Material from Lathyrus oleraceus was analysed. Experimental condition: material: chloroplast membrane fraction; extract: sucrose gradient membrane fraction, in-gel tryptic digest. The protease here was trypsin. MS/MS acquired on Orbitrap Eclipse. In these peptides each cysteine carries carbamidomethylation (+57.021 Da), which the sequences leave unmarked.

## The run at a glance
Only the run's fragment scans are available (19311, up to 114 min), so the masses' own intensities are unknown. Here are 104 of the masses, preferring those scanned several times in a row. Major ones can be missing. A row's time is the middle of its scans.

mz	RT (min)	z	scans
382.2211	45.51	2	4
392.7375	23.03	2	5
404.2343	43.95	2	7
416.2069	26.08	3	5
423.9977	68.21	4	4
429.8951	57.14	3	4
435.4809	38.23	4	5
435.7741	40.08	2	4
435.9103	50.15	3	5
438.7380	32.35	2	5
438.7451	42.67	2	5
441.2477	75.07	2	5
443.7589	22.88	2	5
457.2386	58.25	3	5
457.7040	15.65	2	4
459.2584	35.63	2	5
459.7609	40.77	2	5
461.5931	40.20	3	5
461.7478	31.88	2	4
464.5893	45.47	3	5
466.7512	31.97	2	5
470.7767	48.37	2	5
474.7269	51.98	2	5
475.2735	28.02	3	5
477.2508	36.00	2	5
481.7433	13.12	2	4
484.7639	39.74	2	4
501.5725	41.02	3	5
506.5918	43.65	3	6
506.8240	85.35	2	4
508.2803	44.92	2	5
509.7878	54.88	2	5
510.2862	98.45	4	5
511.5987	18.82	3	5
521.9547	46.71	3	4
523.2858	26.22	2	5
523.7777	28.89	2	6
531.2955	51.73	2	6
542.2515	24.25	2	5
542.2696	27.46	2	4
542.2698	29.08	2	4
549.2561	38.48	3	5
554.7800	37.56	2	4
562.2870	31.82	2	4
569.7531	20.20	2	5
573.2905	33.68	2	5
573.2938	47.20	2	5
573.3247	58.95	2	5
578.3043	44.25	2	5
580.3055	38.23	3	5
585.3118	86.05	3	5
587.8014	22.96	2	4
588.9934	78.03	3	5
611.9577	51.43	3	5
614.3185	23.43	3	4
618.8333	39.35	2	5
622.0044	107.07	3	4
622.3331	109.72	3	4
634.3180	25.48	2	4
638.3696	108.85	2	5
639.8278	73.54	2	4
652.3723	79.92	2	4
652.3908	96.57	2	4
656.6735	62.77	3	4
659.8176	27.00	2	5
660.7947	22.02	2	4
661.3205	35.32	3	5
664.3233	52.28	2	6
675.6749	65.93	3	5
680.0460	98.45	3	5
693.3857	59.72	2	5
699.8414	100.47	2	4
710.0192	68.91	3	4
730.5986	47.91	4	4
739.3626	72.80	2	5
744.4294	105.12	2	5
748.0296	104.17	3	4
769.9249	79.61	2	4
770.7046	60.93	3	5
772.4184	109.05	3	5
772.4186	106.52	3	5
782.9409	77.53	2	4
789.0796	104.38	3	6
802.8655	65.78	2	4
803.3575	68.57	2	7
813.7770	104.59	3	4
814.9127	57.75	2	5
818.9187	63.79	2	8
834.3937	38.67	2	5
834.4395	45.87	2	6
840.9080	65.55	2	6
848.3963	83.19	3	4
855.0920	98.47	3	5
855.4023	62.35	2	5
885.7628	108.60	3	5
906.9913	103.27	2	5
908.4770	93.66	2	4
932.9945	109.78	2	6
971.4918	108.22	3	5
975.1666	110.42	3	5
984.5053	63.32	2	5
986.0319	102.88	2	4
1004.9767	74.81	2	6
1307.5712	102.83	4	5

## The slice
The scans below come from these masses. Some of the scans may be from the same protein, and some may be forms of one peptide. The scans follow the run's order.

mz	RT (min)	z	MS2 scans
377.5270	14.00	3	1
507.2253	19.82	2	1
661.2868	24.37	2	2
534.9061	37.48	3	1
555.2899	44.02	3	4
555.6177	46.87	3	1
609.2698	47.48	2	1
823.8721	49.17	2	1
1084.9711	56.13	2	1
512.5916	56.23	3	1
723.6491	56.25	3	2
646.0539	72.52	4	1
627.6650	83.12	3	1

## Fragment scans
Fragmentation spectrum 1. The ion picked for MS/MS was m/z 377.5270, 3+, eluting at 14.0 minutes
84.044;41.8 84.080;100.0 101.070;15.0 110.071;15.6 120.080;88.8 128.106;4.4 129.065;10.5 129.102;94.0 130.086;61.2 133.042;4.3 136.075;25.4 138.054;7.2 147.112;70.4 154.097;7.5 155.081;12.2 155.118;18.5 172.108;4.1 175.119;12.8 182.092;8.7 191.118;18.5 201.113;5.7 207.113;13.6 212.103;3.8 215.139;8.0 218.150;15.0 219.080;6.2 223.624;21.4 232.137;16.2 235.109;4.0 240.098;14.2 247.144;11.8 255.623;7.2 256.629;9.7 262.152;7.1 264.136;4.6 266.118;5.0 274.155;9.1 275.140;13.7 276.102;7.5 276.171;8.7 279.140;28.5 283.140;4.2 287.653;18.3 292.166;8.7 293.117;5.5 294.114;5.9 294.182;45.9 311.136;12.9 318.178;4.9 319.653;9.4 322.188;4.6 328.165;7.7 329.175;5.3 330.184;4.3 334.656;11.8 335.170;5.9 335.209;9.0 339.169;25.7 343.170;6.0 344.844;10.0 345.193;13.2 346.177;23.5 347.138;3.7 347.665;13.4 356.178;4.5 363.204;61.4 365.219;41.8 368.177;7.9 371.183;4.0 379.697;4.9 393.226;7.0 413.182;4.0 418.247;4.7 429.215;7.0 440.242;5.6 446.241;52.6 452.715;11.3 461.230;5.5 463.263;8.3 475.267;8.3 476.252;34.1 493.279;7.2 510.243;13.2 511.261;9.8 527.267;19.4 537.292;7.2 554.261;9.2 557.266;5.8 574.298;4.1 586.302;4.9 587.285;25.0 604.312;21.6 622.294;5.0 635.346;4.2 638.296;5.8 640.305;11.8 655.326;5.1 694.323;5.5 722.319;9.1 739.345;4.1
Ion assignments: 84.080 [immonium K-NH3]; 129.102 [y1-H2O]; 120.080 [immonium F]; 147.112 [y1]; 363.204 [b3]; 130.086 [y1-NH3]; 446.241 [b4-CH4SO]; 294.182 [y2]; 365.219 [y3]; 84.044 [immonium Q-NH3]; 476.252 [y4-NH3]; 136.075 [immonium Y]; 346.177 [b3-NH3]; 604.312 [y5-NH3]; 101.070 [immonium Q]; 275.140 [b2-NH3]; 510.243 [b4]; 345.193 [b3-H2O]; 311.136 [b5-NH3^2+]; 247.144 [y4^2+]; 319.653 [b5^2+]; 274.155 [b2-H2O]; 335.209 [a3]; 292.166 [b2]; 276.171 [y2-H2O]; 475.267 [y4-H2O]; 493.279 [y4]; 255.623 [b4^2+]; 638.296 [b5]; 574.298 [b5-CH4SO]; 347.138 [int(AM(ox)Q)]
Candidate sequences:
1. KYAM(ox)QQAFK [99%]

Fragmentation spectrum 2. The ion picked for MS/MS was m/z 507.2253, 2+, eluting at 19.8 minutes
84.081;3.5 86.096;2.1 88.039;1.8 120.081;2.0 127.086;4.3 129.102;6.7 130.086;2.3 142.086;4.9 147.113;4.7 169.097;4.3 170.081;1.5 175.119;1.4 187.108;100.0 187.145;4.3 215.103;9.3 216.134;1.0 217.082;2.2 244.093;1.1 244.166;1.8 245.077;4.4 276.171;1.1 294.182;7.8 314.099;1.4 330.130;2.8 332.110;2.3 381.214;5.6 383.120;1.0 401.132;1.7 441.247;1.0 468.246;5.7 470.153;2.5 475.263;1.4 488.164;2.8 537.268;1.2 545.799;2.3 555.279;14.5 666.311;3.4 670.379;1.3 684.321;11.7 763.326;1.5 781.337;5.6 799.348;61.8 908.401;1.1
Ion assignments: 187.108 [a2]; 799.348 [y7]; 555.279 [y5]; 684.321 [y6]; 215.103 [b2]; 294.182 [y2]; 129.102 [y1-H2O]; 468.246 [y4]; 381.214 [y3]; 781.337 [y7-H2O]; 147.113 [y1]; 245.077 [int(DE)]; 84.081 [immonium K-NH3]; 666.311 [y6-H2O]; 330.130 [b3]; 332.110 [int(DES)]; 130.086 [y1-NH3]; 217.082 [int(ES)]; 120.081 [immonium F]; 88.039 [a1]; 314.099 [int(DES-H2O)]; 537.268 [y5-H2O]; 276.171 [y2-H2O]
Candidate sequences:
1. DVDESSSFK [99%]

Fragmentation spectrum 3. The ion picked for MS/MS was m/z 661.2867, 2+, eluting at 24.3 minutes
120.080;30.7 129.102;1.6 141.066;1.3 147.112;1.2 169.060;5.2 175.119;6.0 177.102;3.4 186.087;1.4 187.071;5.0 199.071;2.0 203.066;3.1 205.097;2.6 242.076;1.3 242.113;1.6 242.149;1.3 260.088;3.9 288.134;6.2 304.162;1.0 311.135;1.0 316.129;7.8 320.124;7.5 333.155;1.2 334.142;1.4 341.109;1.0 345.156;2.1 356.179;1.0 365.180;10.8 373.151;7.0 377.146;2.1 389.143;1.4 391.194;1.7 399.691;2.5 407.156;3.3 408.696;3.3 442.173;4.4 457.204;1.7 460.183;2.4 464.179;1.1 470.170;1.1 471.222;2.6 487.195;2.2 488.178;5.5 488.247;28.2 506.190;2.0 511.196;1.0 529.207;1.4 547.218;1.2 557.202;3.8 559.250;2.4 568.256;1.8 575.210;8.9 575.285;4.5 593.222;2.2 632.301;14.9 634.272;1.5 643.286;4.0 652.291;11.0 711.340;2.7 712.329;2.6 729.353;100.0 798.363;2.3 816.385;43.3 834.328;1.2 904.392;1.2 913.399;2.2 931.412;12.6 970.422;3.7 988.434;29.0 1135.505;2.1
Ion assignments: 729.353 [y7]; 816.385 [y8]; 120.080 [immonium F]; 988.434 [y10]; 488.247 [y4]; 632.301 [y6]; 931.412 [y9]; 365.180 [y7^2+]; 575.210 [b6-H2O]; 316.129 [b3-H2O]; 320.124 [int(FGD)]; 373.151 [b4-H2O]; 175.119 [y1]; 488.178 [b5-H2O]; 169.060 [b2-H2O]; 187.071 [b2]; 575.285 [y5]; 260.088 [int(GDS)]; 970.422 [y10-H2O]; 177.102 [int(GF-CO)]; 407.156 [int(FGDS)]; 408.696 [y8^2+]; 203.066 [int(DS)]; 711.340 [y7-H2O]; 471.222 [y4-NH3]; 205.097 [int(GF)]; 712.329 [y7-NH3]; 399.691 [y8-H2O^2+]; 559.250 [y11-H2O^2+]; 593.222 [b6]; 913.399 [y9-H2O]; 377.146 [int(GFGD)]; 1135.505 [y11]; 506.190 [b5]; 568.256 [y11^2+]; 457.204 [y9-H2O^2+]; 391.194 [y3]; 242.113 [int(SPG)]; 334.142 [b3]; 242.076 [int(GDS-H2O)]; 834.328 [b9]; 356.179 [y7-H2O^2+]; 304.162 [y2]
Candidate sequences:
1. Q(deam)GFGDSPGSPSER [99%]

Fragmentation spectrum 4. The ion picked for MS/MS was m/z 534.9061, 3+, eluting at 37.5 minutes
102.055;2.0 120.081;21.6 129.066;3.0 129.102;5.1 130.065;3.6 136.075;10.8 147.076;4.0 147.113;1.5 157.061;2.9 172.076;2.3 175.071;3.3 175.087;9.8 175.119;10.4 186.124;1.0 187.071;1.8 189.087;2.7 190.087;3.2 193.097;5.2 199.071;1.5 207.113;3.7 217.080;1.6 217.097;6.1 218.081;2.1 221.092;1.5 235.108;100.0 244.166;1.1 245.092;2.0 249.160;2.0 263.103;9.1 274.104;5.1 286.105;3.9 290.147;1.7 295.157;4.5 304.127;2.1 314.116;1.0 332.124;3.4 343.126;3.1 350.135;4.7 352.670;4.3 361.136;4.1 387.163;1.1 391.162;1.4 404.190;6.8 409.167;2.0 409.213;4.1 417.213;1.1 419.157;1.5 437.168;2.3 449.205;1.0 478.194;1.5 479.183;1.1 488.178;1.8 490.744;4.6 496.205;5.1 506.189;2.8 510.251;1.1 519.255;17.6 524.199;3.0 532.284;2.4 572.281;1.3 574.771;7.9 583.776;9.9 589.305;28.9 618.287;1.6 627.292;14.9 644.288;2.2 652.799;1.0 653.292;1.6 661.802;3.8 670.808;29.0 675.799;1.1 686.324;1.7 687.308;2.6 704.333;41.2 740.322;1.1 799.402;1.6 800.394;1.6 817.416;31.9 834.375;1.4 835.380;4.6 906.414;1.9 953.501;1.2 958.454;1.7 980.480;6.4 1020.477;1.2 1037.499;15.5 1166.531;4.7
Ion assignments: 235.108 [a2]; 704.333 [y6]; 817.416 [y7]; 670.808 [y12^2+]; 589.305 [y5]; 120.081 [immonium F]; 519.255 [y9^2+]; 1037.499 [y9]; 627.292 [y11^2+]; 136.075 [immonium Y]; 175.119 [y1]; 583.776 [y10^2+]; 263.103 [b2]; 574.771 [y10-H2O^2+]; 404.190 [y3]; 980.480 [y8]; 193.097 [int(GY-CO)]; 274.104 [int(SEG)]; 350.135 [b3]; 490.744 [y8^2+]; 295.157 [y5^2+]; 352.670 [y6^2+]; 361.136 [int(SSEG)]; 409.213 [y7^2+]; 147.076 [int(SS-CO)]; 661.802 [y12-H2O^2+]; 332.124 [b3-H2O]; 175.071 [int(SS)]; 157.061 [int(SS-H2O)]; 189.087 [int(SE-CO)]; 687.308 [y6-NH3]; 532.284 [y4]; 437.168 [b4]; 102.055 [immonium E]; 245.092 [b2-H2O]; 187.071 [int(EG)]; 686.324 [y6-H2O]; 290.147 [y2]; 799.402 [y7-H2O]; 800.394 [y7-NH3]; 618.287 [y11-H2O^2+]; 217.080 [int(SE)]; 419.157 [b4-H2O]; 221.092 [int(GY)]; 199.071 [int(SE-H2O)]; 572.281 [y5-NH3]; 1020.477 [y9-NH3]; 387.163 [y3-NH3]; 510.251 [y9-H2O^2+]; 186.124 [int(GK)]; 449.205 [int(GYID)]
Candidate sequences:
1. DFSSEGYIDGKNDR [99%]

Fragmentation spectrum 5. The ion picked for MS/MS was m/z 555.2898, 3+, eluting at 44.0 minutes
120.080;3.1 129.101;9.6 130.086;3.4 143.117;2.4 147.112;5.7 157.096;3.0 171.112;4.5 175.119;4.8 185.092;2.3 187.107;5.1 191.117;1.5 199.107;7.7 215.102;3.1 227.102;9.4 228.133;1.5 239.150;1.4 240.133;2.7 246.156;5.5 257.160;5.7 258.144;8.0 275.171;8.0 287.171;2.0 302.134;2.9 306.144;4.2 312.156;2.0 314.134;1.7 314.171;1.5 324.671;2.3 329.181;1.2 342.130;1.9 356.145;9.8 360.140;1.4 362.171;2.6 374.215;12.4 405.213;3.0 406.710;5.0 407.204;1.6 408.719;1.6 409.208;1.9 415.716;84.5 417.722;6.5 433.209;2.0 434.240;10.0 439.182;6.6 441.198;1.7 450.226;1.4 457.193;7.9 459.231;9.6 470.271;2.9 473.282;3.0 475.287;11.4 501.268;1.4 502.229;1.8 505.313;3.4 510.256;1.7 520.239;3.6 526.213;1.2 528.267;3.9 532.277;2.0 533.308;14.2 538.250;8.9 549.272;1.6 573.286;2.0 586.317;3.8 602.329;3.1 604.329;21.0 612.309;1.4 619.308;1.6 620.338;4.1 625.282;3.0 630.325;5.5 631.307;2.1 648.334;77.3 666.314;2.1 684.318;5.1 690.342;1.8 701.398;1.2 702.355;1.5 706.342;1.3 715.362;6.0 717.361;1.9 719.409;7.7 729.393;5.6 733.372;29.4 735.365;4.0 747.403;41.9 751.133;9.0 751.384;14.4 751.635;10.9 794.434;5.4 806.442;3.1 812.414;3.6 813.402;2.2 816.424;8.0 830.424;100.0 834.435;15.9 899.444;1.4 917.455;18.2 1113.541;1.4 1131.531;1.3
Ion assignments: 830.424 [y7]; 415.716 [y7^2+]; 648.334 [b6]; 747.403 [b7]; 733.372 [y6]; 604.329 [y5]; 917.455 [y8]; 834.435 [b8]; 533.308 [b5]; 475.287 [y4]; 434.240 [b4]; 356.145 [int(PEE)]; 459.231 [y8^2+]; 129.101 [y1-H2O]; 227.102 [int(PE)]; 258.144 [y2-NH3]; 275.171 [y2]; 816.424 [b8-H2O]; 457.193 [int(PEET)]; 719.409 [a7]; 199.107 [b2-NH3]; 417.722 [b8^2+]; 715.362 [y6-H2O]; 257.160 [y2-H2O]; 147.112 [y1]; 729.393 [b7-H2O]; 630.325 [b6-H2O]; 684.318 [int(PEETVQ)]; 187.107 [int(VS)]; 406.710 [y7-H2O^2+]; 306.144 [int(SAF)]; 620.338 [a6]; 586.317 [y5-H2O]; 812.414 [y7-H2O]; 130.086 [y1-NH3]; 505.313 [a5]; 806.442 [a8]; 120.080 [immonium F]; 215.102 [int(VD)]; 405.213 [int(SAFV)]; 157.096 [int(SP-CO)]; 302.134 [int(DVS)]; 362.171 [int(FVD)]; 324.671 [b6^2+]; 185.092 [int(SP)]; 813.402 [y7-NH3]; 631.307 [b6-NH3]; 433.209 [int(AFVD)]; 287.171 [b3]; 342.130 [int(EET-H2O)]; 409.208 [b8-NH3^2+]; 314.134 [int(SPE)]; 407.204 [y7-NH3^2+]; 408.719 [b8-H2O^2+]; 314.171 [int(VDV)]; 228.133 [int(VQ)]; 899.444 [y8-H2O]; 1113.541 [y10-H2O]; 360.140 [int(EET)]; 450.226 [y8-H2O^2+]; 329.181 [int(TVQ)]
Candidate sequences:
1. KSAFVDVSPEETVQK [99%]

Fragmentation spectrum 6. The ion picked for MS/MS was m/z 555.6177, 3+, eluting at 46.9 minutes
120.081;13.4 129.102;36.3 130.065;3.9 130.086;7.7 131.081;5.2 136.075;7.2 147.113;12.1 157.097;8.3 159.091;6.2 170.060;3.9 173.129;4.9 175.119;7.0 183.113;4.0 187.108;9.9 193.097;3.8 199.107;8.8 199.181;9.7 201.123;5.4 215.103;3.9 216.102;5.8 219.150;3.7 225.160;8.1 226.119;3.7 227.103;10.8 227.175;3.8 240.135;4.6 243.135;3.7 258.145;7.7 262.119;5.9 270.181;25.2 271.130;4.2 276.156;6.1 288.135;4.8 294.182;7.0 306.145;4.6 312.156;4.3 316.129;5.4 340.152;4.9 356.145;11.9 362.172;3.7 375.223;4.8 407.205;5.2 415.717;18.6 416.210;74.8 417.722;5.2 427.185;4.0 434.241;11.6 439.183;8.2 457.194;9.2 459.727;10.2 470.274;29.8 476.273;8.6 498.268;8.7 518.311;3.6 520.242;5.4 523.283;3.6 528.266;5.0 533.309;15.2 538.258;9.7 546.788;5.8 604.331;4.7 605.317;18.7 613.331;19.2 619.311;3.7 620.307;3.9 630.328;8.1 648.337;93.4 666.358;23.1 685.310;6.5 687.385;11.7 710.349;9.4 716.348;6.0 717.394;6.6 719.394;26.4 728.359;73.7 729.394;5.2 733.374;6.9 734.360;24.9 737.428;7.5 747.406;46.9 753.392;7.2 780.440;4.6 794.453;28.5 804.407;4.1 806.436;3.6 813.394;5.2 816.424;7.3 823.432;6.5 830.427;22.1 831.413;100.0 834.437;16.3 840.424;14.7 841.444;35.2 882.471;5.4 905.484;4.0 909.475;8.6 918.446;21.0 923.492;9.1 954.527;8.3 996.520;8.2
Compared with scan 5, the neutral mass is about 0.98 Da heavier. Shared peaks include scan 5's b4, b5, b6, b7, b8, b8^2+ and y1. Moved by the same mass: scan 5's y2 to 276.156, y4 to 476.273, y5 to 605.317, y6 to 734.360, y7 to 831.413.
Ion assignments: 831.413 [y7]; 648.337 [b6]; 416.210 [y7^2+]; 747.406 [b7]; 129.102 [y1-H2O]; 734.360 [y6]; 918.446 [y8]; 605.317 [y5]; 834.437 [b8]; 533.309 [b5]; 120.081 [immonium F]; 147.113 [y1]; 356.145 [int(PEE)]; 434.241 [b4]; 227.103 [int(PE)]; 459.727 [y8^2+]; 187.108 [int(VS)]; 457.194 [int(PEET)]; 199.107 [b2-NH3]; 476.273 [y4]; 630.328 [b6-H2O]; 130.086 [y1-NH3]; 258.145 [y2-H2O]; 816.424 [b8-H2O]; 685.310 [int(PEETVQ(deam))]; 276.156 [y2]; 716.348 [y6-H2O]; 201.123 [int(TV)]; 729.394 [b7-H2O]; 407.205 [y7-H2O^2+]; 417.722 [b8^2+]; 813.394 [y7-H2O]; 173.129 [int(TV-CO)]; 288.135 [int(SAF-H2O)]; 375.223 [y3]; 306.145 [int(SAF)]; 183.113 [int(TV-H2O)]; 215.103 [int(VD)]; 362.172 [int(FVD)]
Candidate sequences:
1. KSAFVDVSPEETVQ(deam)K [99%]

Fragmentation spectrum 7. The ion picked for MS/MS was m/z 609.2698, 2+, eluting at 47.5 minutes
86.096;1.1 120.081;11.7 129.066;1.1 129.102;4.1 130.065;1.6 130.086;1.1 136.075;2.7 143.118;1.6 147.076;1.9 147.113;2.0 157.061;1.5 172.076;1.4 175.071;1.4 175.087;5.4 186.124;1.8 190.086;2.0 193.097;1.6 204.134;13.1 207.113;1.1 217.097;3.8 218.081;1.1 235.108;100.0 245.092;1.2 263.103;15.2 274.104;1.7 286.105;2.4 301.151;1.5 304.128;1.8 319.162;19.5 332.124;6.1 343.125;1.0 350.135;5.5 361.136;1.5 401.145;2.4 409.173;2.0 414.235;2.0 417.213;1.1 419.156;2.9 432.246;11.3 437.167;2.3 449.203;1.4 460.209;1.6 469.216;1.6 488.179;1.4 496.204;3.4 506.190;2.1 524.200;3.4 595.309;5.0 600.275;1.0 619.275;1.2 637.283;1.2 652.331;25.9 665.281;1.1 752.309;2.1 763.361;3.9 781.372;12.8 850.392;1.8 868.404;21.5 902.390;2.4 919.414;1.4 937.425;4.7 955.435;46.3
Relative to scan 4, this peptide measures about 385.17 Da lighter. Recurring here: scan 4's b2, b3 and b4. Moved by the same mass: scan 4's y4 to 147.113 (y1 here), y5 to 204.134 (y2 here), y6 to 319.162 (y3 here), y7 to 432.246 (y4 here), y8 to 595.309 (y5 here).
Ion assignments: 235.108 [a2]; 955.435 [y9]; 652.331 [y6]; 868.404 [y8]; 319.162 [y3]; 263.103 [b2]; 204.134 [y2]; 781.372 [y7]; 120.081 [immonium F]; 432.246 [y4]; 332.124 [b3-H2O]; 350.135 [b3]; 595.309 [y5]; 937.425 [y9-H2O]; 129.102 [y1-H2O]; 763.361 [y7-H2O]; 419.156 [b4-H2O]; 136.075 [immonium Y]; 437.167 [b4]; 414.235 [y4-H2O]; 409.173 [a4]; 147.113 [y1]; 147.076 [int(SS-CO)]; 850.392 [y8-H2O]; 186.124 [y2-H2O]; 274.104 [int(SEG)]; 469.216 [y9-H2O^2+]; 157.061 [int(SS-H2O)]; 301.151 [y3-H2O]; 361.136 [int(SSEG)]; 175.071 [int(SS)]; 449.203 [int(GYID)]; 245.092 [b2-H2O]; 130.086 [y1-NH3]; 86.096 [immonium L/I]
Candidate sequences:
1. DFSSEGYIDGK [99%]

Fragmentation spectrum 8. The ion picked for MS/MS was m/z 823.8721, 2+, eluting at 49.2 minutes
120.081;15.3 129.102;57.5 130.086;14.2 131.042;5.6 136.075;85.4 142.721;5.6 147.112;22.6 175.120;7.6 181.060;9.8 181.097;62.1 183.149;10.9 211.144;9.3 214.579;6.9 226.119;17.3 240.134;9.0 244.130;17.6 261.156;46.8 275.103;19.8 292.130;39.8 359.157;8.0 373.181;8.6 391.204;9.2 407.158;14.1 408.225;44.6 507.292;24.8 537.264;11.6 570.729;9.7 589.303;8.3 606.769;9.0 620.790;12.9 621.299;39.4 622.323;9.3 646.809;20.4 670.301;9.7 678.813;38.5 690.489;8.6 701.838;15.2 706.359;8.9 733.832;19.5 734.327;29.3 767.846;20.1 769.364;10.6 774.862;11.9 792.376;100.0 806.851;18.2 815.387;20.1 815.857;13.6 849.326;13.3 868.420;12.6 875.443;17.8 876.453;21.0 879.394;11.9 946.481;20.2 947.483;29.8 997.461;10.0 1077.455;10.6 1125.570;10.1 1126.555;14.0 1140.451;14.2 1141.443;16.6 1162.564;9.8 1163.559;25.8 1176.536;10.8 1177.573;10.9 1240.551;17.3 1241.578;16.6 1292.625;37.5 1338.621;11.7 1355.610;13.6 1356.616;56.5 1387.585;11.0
Ion assignments: 136.075 [immonium Y]; 129.102 [y1-H2O]; 261.156 [y2]; 408.225 [y3]; 292.130 [b2]; 507.292 [y4]; 147.112 [y1]; 275.103 [b2-NH3]; 733.832 [y12-NH3^2+]; 244.130 [y2-NH3]; 120.081 [immonium F]; 130.086 [y1-NH3]; 1140.451 [b9]; 407.158 [b3]; 1355.610 [y11]; 620.790 [y10^2+]; 868.420 [y7]; 769.364 [y6]; 1125.570 [y9]; 997.461 [y8]; 570.729 [b9^2+]; 622.323 [y5]; 391.204 [y3-NH3]; 359.157 [int(N(deam)DK)]
Candidate sequences:
1. YQN(deam)DKEVM(ox)DVFNK [98%]

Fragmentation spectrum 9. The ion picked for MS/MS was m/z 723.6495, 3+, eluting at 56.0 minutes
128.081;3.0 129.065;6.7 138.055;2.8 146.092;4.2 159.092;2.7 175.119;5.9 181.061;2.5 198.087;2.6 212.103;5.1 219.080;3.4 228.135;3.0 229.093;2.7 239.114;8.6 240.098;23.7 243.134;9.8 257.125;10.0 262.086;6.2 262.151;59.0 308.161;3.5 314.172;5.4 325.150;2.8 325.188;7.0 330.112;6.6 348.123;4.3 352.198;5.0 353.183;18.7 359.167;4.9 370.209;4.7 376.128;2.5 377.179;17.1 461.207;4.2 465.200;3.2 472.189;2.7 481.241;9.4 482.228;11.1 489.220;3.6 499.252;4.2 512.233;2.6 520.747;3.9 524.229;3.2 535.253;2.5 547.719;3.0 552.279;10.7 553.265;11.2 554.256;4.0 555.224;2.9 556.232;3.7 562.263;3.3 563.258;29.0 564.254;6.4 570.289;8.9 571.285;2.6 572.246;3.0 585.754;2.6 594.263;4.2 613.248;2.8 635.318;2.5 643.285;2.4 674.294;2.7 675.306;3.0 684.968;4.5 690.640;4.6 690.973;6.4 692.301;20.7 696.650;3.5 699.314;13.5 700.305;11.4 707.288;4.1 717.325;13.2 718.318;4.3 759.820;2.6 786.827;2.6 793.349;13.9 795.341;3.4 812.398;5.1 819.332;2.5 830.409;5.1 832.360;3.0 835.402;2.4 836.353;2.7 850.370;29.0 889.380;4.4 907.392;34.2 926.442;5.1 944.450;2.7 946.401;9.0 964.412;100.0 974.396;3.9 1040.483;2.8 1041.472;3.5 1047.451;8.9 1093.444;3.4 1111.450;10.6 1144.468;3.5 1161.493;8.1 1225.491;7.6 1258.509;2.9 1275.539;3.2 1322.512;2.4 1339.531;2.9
Ion assignments: 964.412 [y9]; 262.151 [y2]; 907.392 [y8]; 563.258 [y4]; 850.370 [y7]; 240.098 [b2-NH3]; 692.301 [y5]; 353.183 [b3-NH3]; 377.179 [y3]; 793.349 [y6]; 699.314 [b6-H2O]; 717.325 [b6]; 700.305 [b6-NH3]; 553.265 [b5-NH3]; 482.228 [b4-NH3]; 552.279 [b5-H2O]; 1111.450 [y10]; 257.125 [b2]; 243.134 [int(LE)]; 481.241 [b4-H2O]; 946.401 [y9-H2O]; 570.289 [b5]; 1047.451 [y10-CH4SO]; 239.114 [b2-H2O]; 1161.493 [y11-CH4SO]; 1225.491 [y11]; 330.112 [int(EAM(ox)-H2O)]; 262.086 [int(NM(ox))]; 175.119 [y1]; 314.172 [int(LEA)]; 830.409 [b7]; 926.442 [b8-H2O]; 812.398 [b7-H2O]; 352.198 [b3-H2O]; 359.167 [y3-H2O]; 370.209 [b3]; 889.380 [y8-H2O]; 348.123 [int(EAM(ox))]; 499.252 [b4]; 461.207 [int(LEAM(ox))]; 556.232 [y10^2+]; 1041.472 [b9-NH3]; 1093.444 [y10-H2O]; 219.080 [int(AM(ox))]; 1275.539 [y12-CH4SO]; 524.229 [y10-CH4SO^2+]; 547.719 [y10-NH3^2+]; 832.360 [y7-H2O]; 228.135 [int(LN)]; 1339.531 [y12]; 1040.483 [b9-H2O]; 613.248 [y11^2+]; 159.092 [immonium W]; 674.294 [y5-H2O]; 229.093 [int(NN)]; 944.450 [b8]; 376.128 [int(NNM(ox))]; 1322.512 [y12-NH3]
Candidate sequences:
1. QQLEAM(ox)LNNM(ox)GGGTEWDSR [99%]

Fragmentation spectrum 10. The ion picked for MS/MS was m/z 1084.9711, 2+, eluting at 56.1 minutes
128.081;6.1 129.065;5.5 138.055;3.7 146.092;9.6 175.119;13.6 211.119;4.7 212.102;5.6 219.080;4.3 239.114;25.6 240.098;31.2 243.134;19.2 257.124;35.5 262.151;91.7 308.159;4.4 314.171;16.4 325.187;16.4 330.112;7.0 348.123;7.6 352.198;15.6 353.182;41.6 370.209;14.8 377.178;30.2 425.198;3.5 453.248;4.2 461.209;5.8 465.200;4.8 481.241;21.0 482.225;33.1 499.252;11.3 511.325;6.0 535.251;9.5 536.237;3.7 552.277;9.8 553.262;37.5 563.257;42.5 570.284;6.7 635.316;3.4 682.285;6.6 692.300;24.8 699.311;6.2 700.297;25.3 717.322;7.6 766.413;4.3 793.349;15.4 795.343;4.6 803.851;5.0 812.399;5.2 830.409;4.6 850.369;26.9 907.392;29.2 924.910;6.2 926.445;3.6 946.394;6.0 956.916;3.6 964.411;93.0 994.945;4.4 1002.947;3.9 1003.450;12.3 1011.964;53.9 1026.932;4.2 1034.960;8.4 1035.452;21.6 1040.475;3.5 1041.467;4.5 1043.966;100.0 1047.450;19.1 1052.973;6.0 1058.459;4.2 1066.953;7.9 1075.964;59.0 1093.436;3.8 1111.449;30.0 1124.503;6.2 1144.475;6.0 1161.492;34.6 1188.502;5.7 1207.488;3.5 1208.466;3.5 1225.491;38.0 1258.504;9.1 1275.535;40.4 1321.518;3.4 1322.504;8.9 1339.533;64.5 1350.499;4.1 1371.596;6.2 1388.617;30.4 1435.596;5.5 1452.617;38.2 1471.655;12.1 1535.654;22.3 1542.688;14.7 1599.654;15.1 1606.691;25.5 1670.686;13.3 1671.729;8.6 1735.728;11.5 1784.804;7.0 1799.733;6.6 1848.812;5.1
The same neutral mass as scan 9, at another charge and at about the same time. The peaks in common include scan 9's y5, y6, y7, y8, y9, y10, y11 and y12.
Ion assignments: 964.411 [y9]; 262.151 [y2]; 1339.533 [y12]; 1075.964 [precursor-H2O^2+]; 563.257 [y4]; 353.182 [b3-NH3]; 1275.535 [y12-CH4SO]; 1452.617 [y13]; 1225.491 [y11]; 553.262 [b5-NH3]; 257.124 [b2]; 1161.492 [y11-CH4SO]; 482.225 [b4-NH3]; 240.098 [b2-NH3]; 1388.617 [y13-CH4SO]; 377.178 [y3]; 1111.449 [y10]; 907.392 [y8]; 850.369 [y7]; 239.114 [b2-H2O]; 1606.691 [b15]; 700.297 [b6-NH3]; 692.300 [y5]; 1535.654 [y14-CH4SO]; 481.241 [b4-H2O]; 243.134 [int(LE)]; 1047.450 [y10-CH4SO]; 314.171 [int(LEA)]; 352.198 [b3-H2O]; 793.349 [y6]; 1599.654 [y14]; 370.209 [b3]; 1542.688 [b15-CH4SO]; 175.119 [y1]; 1670.686 [y15]; 1735.728 [y16-CH4SO]; 499.252 [b4]; 552.277 [b5-H2O]; 1322.504 [y12-NH3]; 348.123 [int(EAM(ox))]; 717.322 [b6]; 330.112 [int(EAM(ox)-H2O)]; 570.284 [b5]; 1799.733 [y16]; 924.910 [y17-CH4SO^2+]; 699.311 [b6-H2O]; 1052.973 [precursor-CH4SO^2+]; 946.394 [y9-H2O]; 461.209 [int(LEAM(ox))]; 1188.502 [b10-NH3]; 1435.596 [y13-NH3]; 812.399 [b7-H2O]; 1848.812 [y17-CH4SO]; 830.409 [b7]; 1041.467 [b9-NH3]; 219.080 [int(AM(ox))]; 766.413 [b7-CH4SO]; 1093.436 [y10-H2O]; 956.916 [y17^2+]; 926.445 [b8-H2O]; 1208.466 [y11-NH3]; 1207.488 [y11-H2O]; 1040.475 [b9-H2O]; 1321.518 [y12-H2O]
Candidate sequences:
1. QQLEAM(ox)LNNM(ox)GGGTEWDSR [99%]

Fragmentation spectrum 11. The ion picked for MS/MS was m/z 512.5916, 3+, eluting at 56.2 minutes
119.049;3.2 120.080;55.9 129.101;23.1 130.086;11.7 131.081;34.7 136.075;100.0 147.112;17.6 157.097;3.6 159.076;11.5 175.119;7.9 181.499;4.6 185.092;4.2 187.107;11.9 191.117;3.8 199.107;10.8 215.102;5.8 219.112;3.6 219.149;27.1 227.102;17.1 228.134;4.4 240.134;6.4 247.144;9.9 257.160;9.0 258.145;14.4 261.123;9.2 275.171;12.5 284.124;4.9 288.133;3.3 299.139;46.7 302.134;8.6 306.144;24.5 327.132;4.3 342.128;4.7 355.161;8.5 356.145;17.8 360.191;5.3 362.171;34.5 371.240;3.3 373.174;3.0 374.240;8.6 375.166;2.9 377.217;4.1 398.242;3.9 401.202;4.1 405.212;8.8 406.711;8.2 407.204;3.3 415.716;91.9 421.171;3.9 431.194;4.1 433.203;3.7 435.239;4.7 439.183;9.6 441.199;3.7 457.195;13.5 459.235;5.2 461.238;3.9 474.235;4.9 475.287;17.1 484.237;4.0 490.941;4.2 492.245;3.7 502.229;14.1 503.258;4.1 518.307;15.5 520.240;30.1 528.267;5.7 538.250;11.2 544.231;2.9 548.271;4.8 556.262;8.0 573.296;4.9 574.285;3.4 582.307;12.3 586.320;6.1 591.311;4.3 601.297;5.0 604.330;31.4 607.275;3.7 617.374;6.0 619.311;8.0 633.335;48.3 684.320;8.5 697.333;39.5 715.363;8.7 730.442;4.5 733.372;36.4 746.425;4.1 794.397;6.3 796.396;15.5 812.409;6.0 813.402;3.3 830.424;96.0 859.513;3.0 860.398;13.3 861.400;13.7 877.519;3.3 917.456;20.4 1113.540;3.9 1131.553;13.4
Relative to scan 5, the neutral mass is about 128.09 Da lighter. Shared peaks include scan 5's y2, y4, y5, y6, y7, y7^2+, y8 and y8^2+. Moved by the same mass: that scan's b3 to 159.076 (b2 here), b4 to 306.144 (b3 here), b5 to 405.212 (b4 here), b6 to 520.240 (b5 here), b7 to 619.311 (b6 here).
Ion assignments: 830.424 [y7]; 415.716 [y7^2+]; 120.080 [immonium F]; 733.372 [y6]; 131.081 [a2]; 362.171 [int(FVD)]; 604.330 [y5]; 520.240 [b5]; 219.149 [int(FV-CO)]; 306.144 [b3]; 129.101 [y1-H2O]; 917.456 [y8]; 356.145 [int(PEE)]; 147.112 [y1]; 475.287 [y4]; 227.102 [int(PE)]; 258.145 [y2-NH3]; 502.229 [b5-H2O]; 457.195 [int(PEET)]; 1131.553 [y10]; 275.171 [y2]; 187.107 [int(VS)]; 130.086 [y1-NH3]; 159.076 [b2]; 199.107 [int(PE-CO)]; 247.144 [int(FV)]; 257.160 [y2-H2O]; 405.212 [b4]; 715.363 [y6-H2O]; 302.134 [int(DVS)]; 374.240 [y3]; 684.320 [int(PEETVQ)]; 406.711 [y7-H2O^2+]; 556.262 [int(PEETV)]; 619.311 [b6]; 586.320 [y5-H2O]; 812.409 [y7-H2O]; 215.102 [int(VD)]; 459.235 [y8^2+]; 601.297 [b6-H2O]; 284.124 [int(DVS-H2O)]; 228.134 [int(VQ)]; 591.311 [a6]; 185.092 [int(SP)]; 377.217 [a4]; 401.202 [int(VDVS)]; 1113.540 [y10-H2O]; 461.238 [int(FVDV)]; 191.117 [int(AF-CO)]; 492.245 [a5]; 219.112 [int(AF)]; 157.097 [int(SP-CO)]; 288.133 [b3-H2O]; 813.402 [y7-NH3]; 407.204 [y7-NH3^2+]
Candidate sequences:
1. SAFVDVSPEETVQK [99%]
Probable co-eluting peptide: YYDFIM(ox)R, charge 2, m/z 512.23; its peaks: 175.119 [y1]; 327.132 [b2]; 435.239 [y3]; 582.307 [y4]; 697.333 [y5]; 860.398 [y6]

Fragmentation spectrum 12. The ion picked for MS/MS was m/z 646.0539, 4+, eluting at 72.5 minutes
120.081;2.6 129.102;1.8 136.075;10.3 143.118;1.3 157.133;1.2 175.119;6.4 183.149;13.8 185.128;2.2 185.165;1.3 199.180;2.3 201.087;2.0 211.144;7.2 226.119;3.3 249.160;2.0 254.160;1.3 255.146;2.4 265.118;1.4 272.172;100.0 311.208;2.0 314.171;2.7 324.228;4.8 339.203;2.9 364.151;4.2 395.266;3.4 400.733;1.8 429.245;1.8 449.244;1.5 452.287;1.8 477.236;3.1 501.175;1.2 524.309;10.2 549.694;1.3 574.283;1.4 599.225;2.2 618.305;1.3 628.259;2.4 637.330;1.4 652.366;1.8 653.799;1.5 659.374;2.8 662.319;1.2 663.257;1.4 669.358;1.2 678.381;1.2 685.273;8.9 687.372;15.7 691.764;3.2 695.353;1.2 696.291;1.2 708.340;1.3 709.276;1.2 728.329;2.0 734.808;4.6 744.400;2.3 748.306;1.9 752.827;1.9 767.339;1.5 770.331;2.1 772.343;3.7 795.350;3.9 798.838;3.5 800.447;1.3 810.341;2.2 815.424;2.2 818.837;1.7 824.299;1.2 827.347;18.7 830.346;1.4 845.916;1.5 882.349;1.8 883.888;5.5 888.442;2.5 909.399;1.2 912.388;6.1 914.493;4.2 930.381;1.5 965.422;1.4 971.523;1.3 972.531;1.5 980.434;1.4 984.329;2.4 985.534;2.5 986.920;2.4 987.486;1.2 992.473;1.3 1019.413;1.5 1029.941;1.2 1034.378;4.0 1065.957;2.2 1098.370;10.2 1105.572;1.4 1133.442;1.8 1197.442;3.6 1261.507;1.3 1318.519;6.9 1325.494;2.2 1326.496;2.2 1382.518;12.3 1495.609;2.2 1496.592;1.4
Ion assignments: 272.172 [y2]; 827.347 [y15^2+]; 687.372 [int(PIIAEY)]; 183.149 [int(PI-CO)]; 136.075 [immonium Y]; 524.309 [int(PIIAE)]; 685.273 [y11^2+]; 211.144 [int(PI)]; 175.119 [y1]; 883.888 [y16^2+]; 324.228 [int(PII)]; 734.808 [y12^2+]; 364.151 [int(AEY)]; 795.350 [y15-CH4SO^2+]; 772.343 [y6]; 798.838 [y14^2+]; 395.266 [int(APII)]; 226.119 [b3]; 477.236 [int(IAEY)]; 339.203 [b4]; 314.171 [int(IAE)]; 985.534 [b10]; 255.146 [y2-NH3]; 185.128 [int(IA)]; 815.424 [b8]; 770.331 [y13^2+]; 201.087 [int(AE)]; 311.208 [a4]; 652.366 [b7]; 452.287 [b5]; 818.837 [y15-NH3^2+]; 980.434 [y8]; 965.422 [y17^2+]; 254.160 [y2-H2O]; 708.340 [y6-CH4SO]; 909.399 [y7]; 1029.941 [y18^2+]; 501.175 [int(HM(ox)TD)]; 157.133 [int(IA-CO)]
Candidate sequences:
1. GAPIIAEYLGGAVNCDAHHM(ox)TDPR [99%]

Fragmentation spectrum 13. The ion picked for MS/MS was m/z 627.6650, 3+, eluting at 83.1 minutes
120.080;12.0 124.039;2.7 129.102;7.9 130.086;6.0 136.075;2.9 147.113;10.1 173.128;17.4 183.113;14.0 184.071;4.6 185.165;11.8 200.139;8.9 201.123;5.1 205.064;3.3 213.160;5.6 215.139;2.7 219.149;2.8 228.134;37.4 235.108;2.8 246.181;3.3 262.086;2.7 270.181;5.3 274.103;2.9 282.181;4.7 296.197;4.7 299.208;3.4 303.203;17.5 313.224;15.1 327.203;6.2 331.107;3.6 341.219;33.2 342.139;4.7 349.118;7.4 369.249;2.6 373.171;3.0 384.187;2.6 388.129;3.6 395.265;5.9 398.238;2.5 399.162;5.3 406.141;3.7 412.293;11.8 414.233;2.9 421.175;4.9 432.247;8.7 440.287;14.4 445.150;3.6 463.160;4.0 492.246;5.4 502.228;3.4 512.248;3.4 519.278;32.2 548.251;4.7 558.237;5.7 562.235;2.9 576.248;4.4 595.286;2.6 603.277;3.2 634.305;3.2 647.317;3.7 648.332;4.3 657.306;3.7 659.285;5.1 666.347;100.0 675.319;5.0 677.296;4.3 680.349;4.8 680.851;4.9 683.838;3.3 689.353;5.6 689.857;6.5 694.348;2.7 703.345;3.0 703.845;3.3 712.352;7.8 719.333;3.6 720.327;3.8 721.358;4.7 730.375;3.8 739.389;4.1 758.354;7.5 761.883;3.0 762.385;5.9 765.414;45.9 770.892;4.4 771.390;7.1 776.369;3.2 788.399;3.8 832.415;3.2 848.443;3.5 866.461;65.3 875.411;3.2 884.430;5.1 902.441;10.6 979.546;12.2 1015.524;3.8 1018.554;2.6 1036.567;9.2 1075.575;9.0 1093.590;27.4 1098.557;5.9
Ion assignments: 666.347 [y6]; 866.461 [y8]; 765.414 [y7]; 228.134 [b3]; 341.219 [b4]; 519.278 [y5]; 1093.590 [y11]; 303.203 [y3]; 173.128 [int(TV-CO)]; 313.224 [a4]; 440.287 [b5]; 183.113 [int(TV-H2O)]; 979.546 [y9]; 120.080 [immonium F]; 185.165 [int(VL-CO)]; 412.293 [a5]; 902.441 [b11]; 147.113 [y1]; 1036.567 [y10]; 1075.575 [y11-H2O]; 200.139 [a3]; 432.247 [y4]; 129.102 [y1-H2O]; 712.352 [y15-H2O^2+]; 349.118 [int(GSGM(ox))]; 771.390 [y16^2+ iso1]; 689.857 [y15-CH4SO^2+ iso1]; 130.086 [y1-NH3]; 1098.557 [b13-H2O]; 213.160 [int(VL)]; 689.353 [y15-CH4SO^2+]; 270.181 [int(GVL)]; 884.430 [b11-H2O]; 201.123 [int(TV)]; 421.175 [int(FSEG)]; 721.358 [y15^2+]; 770.892 [y16^2+]; 648.332 [y6-H2O]; 788.399 [b9]; 1015.524 [b12]; 246.181 [y2]; 205.064 [int(GM(ox))]; 683.838 [y14-H2O^2+]; 761.883 [y16-H2O^2+]; 373.171 [int(SEGV)]; 274.103 [int(SEG)]; 414.233 [y4-H2O]; 235.108 [int(FS)]; 262.086 [int(GM(ox)G)]; 215.139 [int(LT)]; 1018.554 [y10-H2O]; 369.249 [int(GVLV)]
Candidate sequences:
1. AGVLVGSGM(ox)GGLTVFSEGVK [99%]

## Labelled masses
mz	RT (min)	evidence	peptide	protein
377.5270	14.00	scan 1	KYAM(ox)QQAFK	TIC40
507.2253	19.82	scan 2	DVDESSSFK	TIC40
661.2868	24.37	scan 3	Q(deam)GFGDSPGSPSER	a variant or close relative of TIC40
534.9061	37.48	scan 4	DFSSEGYIDGKNDR	3-oxoacyl-[acyl-carrier-protein] synthase I, chloroplastic (A0A9D4VL38)
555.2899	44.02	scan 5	KSAFVDVSPEETVQK	TIC40
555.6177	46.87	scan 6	KSAFVDVSPEETVQ(deam)K	TIC40
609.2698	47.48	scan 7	DFSSEGYIDGK	3-oxoacyl-[acyl-carrier-protein] synthase I, chloroplastic (A0A9D4VL38)
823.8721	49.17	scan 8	YQN(deam)DKEVM(ox)DVFNK	TIC40
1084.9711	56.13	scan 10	QQLEAM(ox)LNNM(ox)GGGTEWDSR	TIC40
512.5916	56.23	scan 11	SAFVDVSPEETVQK	TIC40
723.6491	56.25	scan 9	QQLEAM(ox)LNNM(ox)GGGTEWDSR	TIC40
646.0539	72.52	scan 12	GAPIIAEYLGGAVNCDAHHM(ox)TDPR	3-oxoacyl-[acyl-carrier-protein] synthase I, chloroplastic (A0A9D4VL38)
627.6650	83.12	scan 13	AGVLVGSGM(ox)GGLTVFSEGVK	3-oxoacyl-[acyl-carrier-protein] synthase I, chloroplastic (A0A9D4VL38)

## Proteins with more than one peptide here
- Scans 1, 2, 3, 5, 6, 8, 9, 10 and 11: 7 peptides of Protein TIC 40, chloroplastic (TIC40, Q8GT66) or of its close relatives.
- Scans 4, 7, 12 and 13: 4 peptides of 3-oxoacyl-[acyl-carrier-protein] synthase I, chloroplastic (KIW84_072307, A0A9D4VL38). These scans cover residues 129-142, 177-196 and 327-350 of its 489 residues.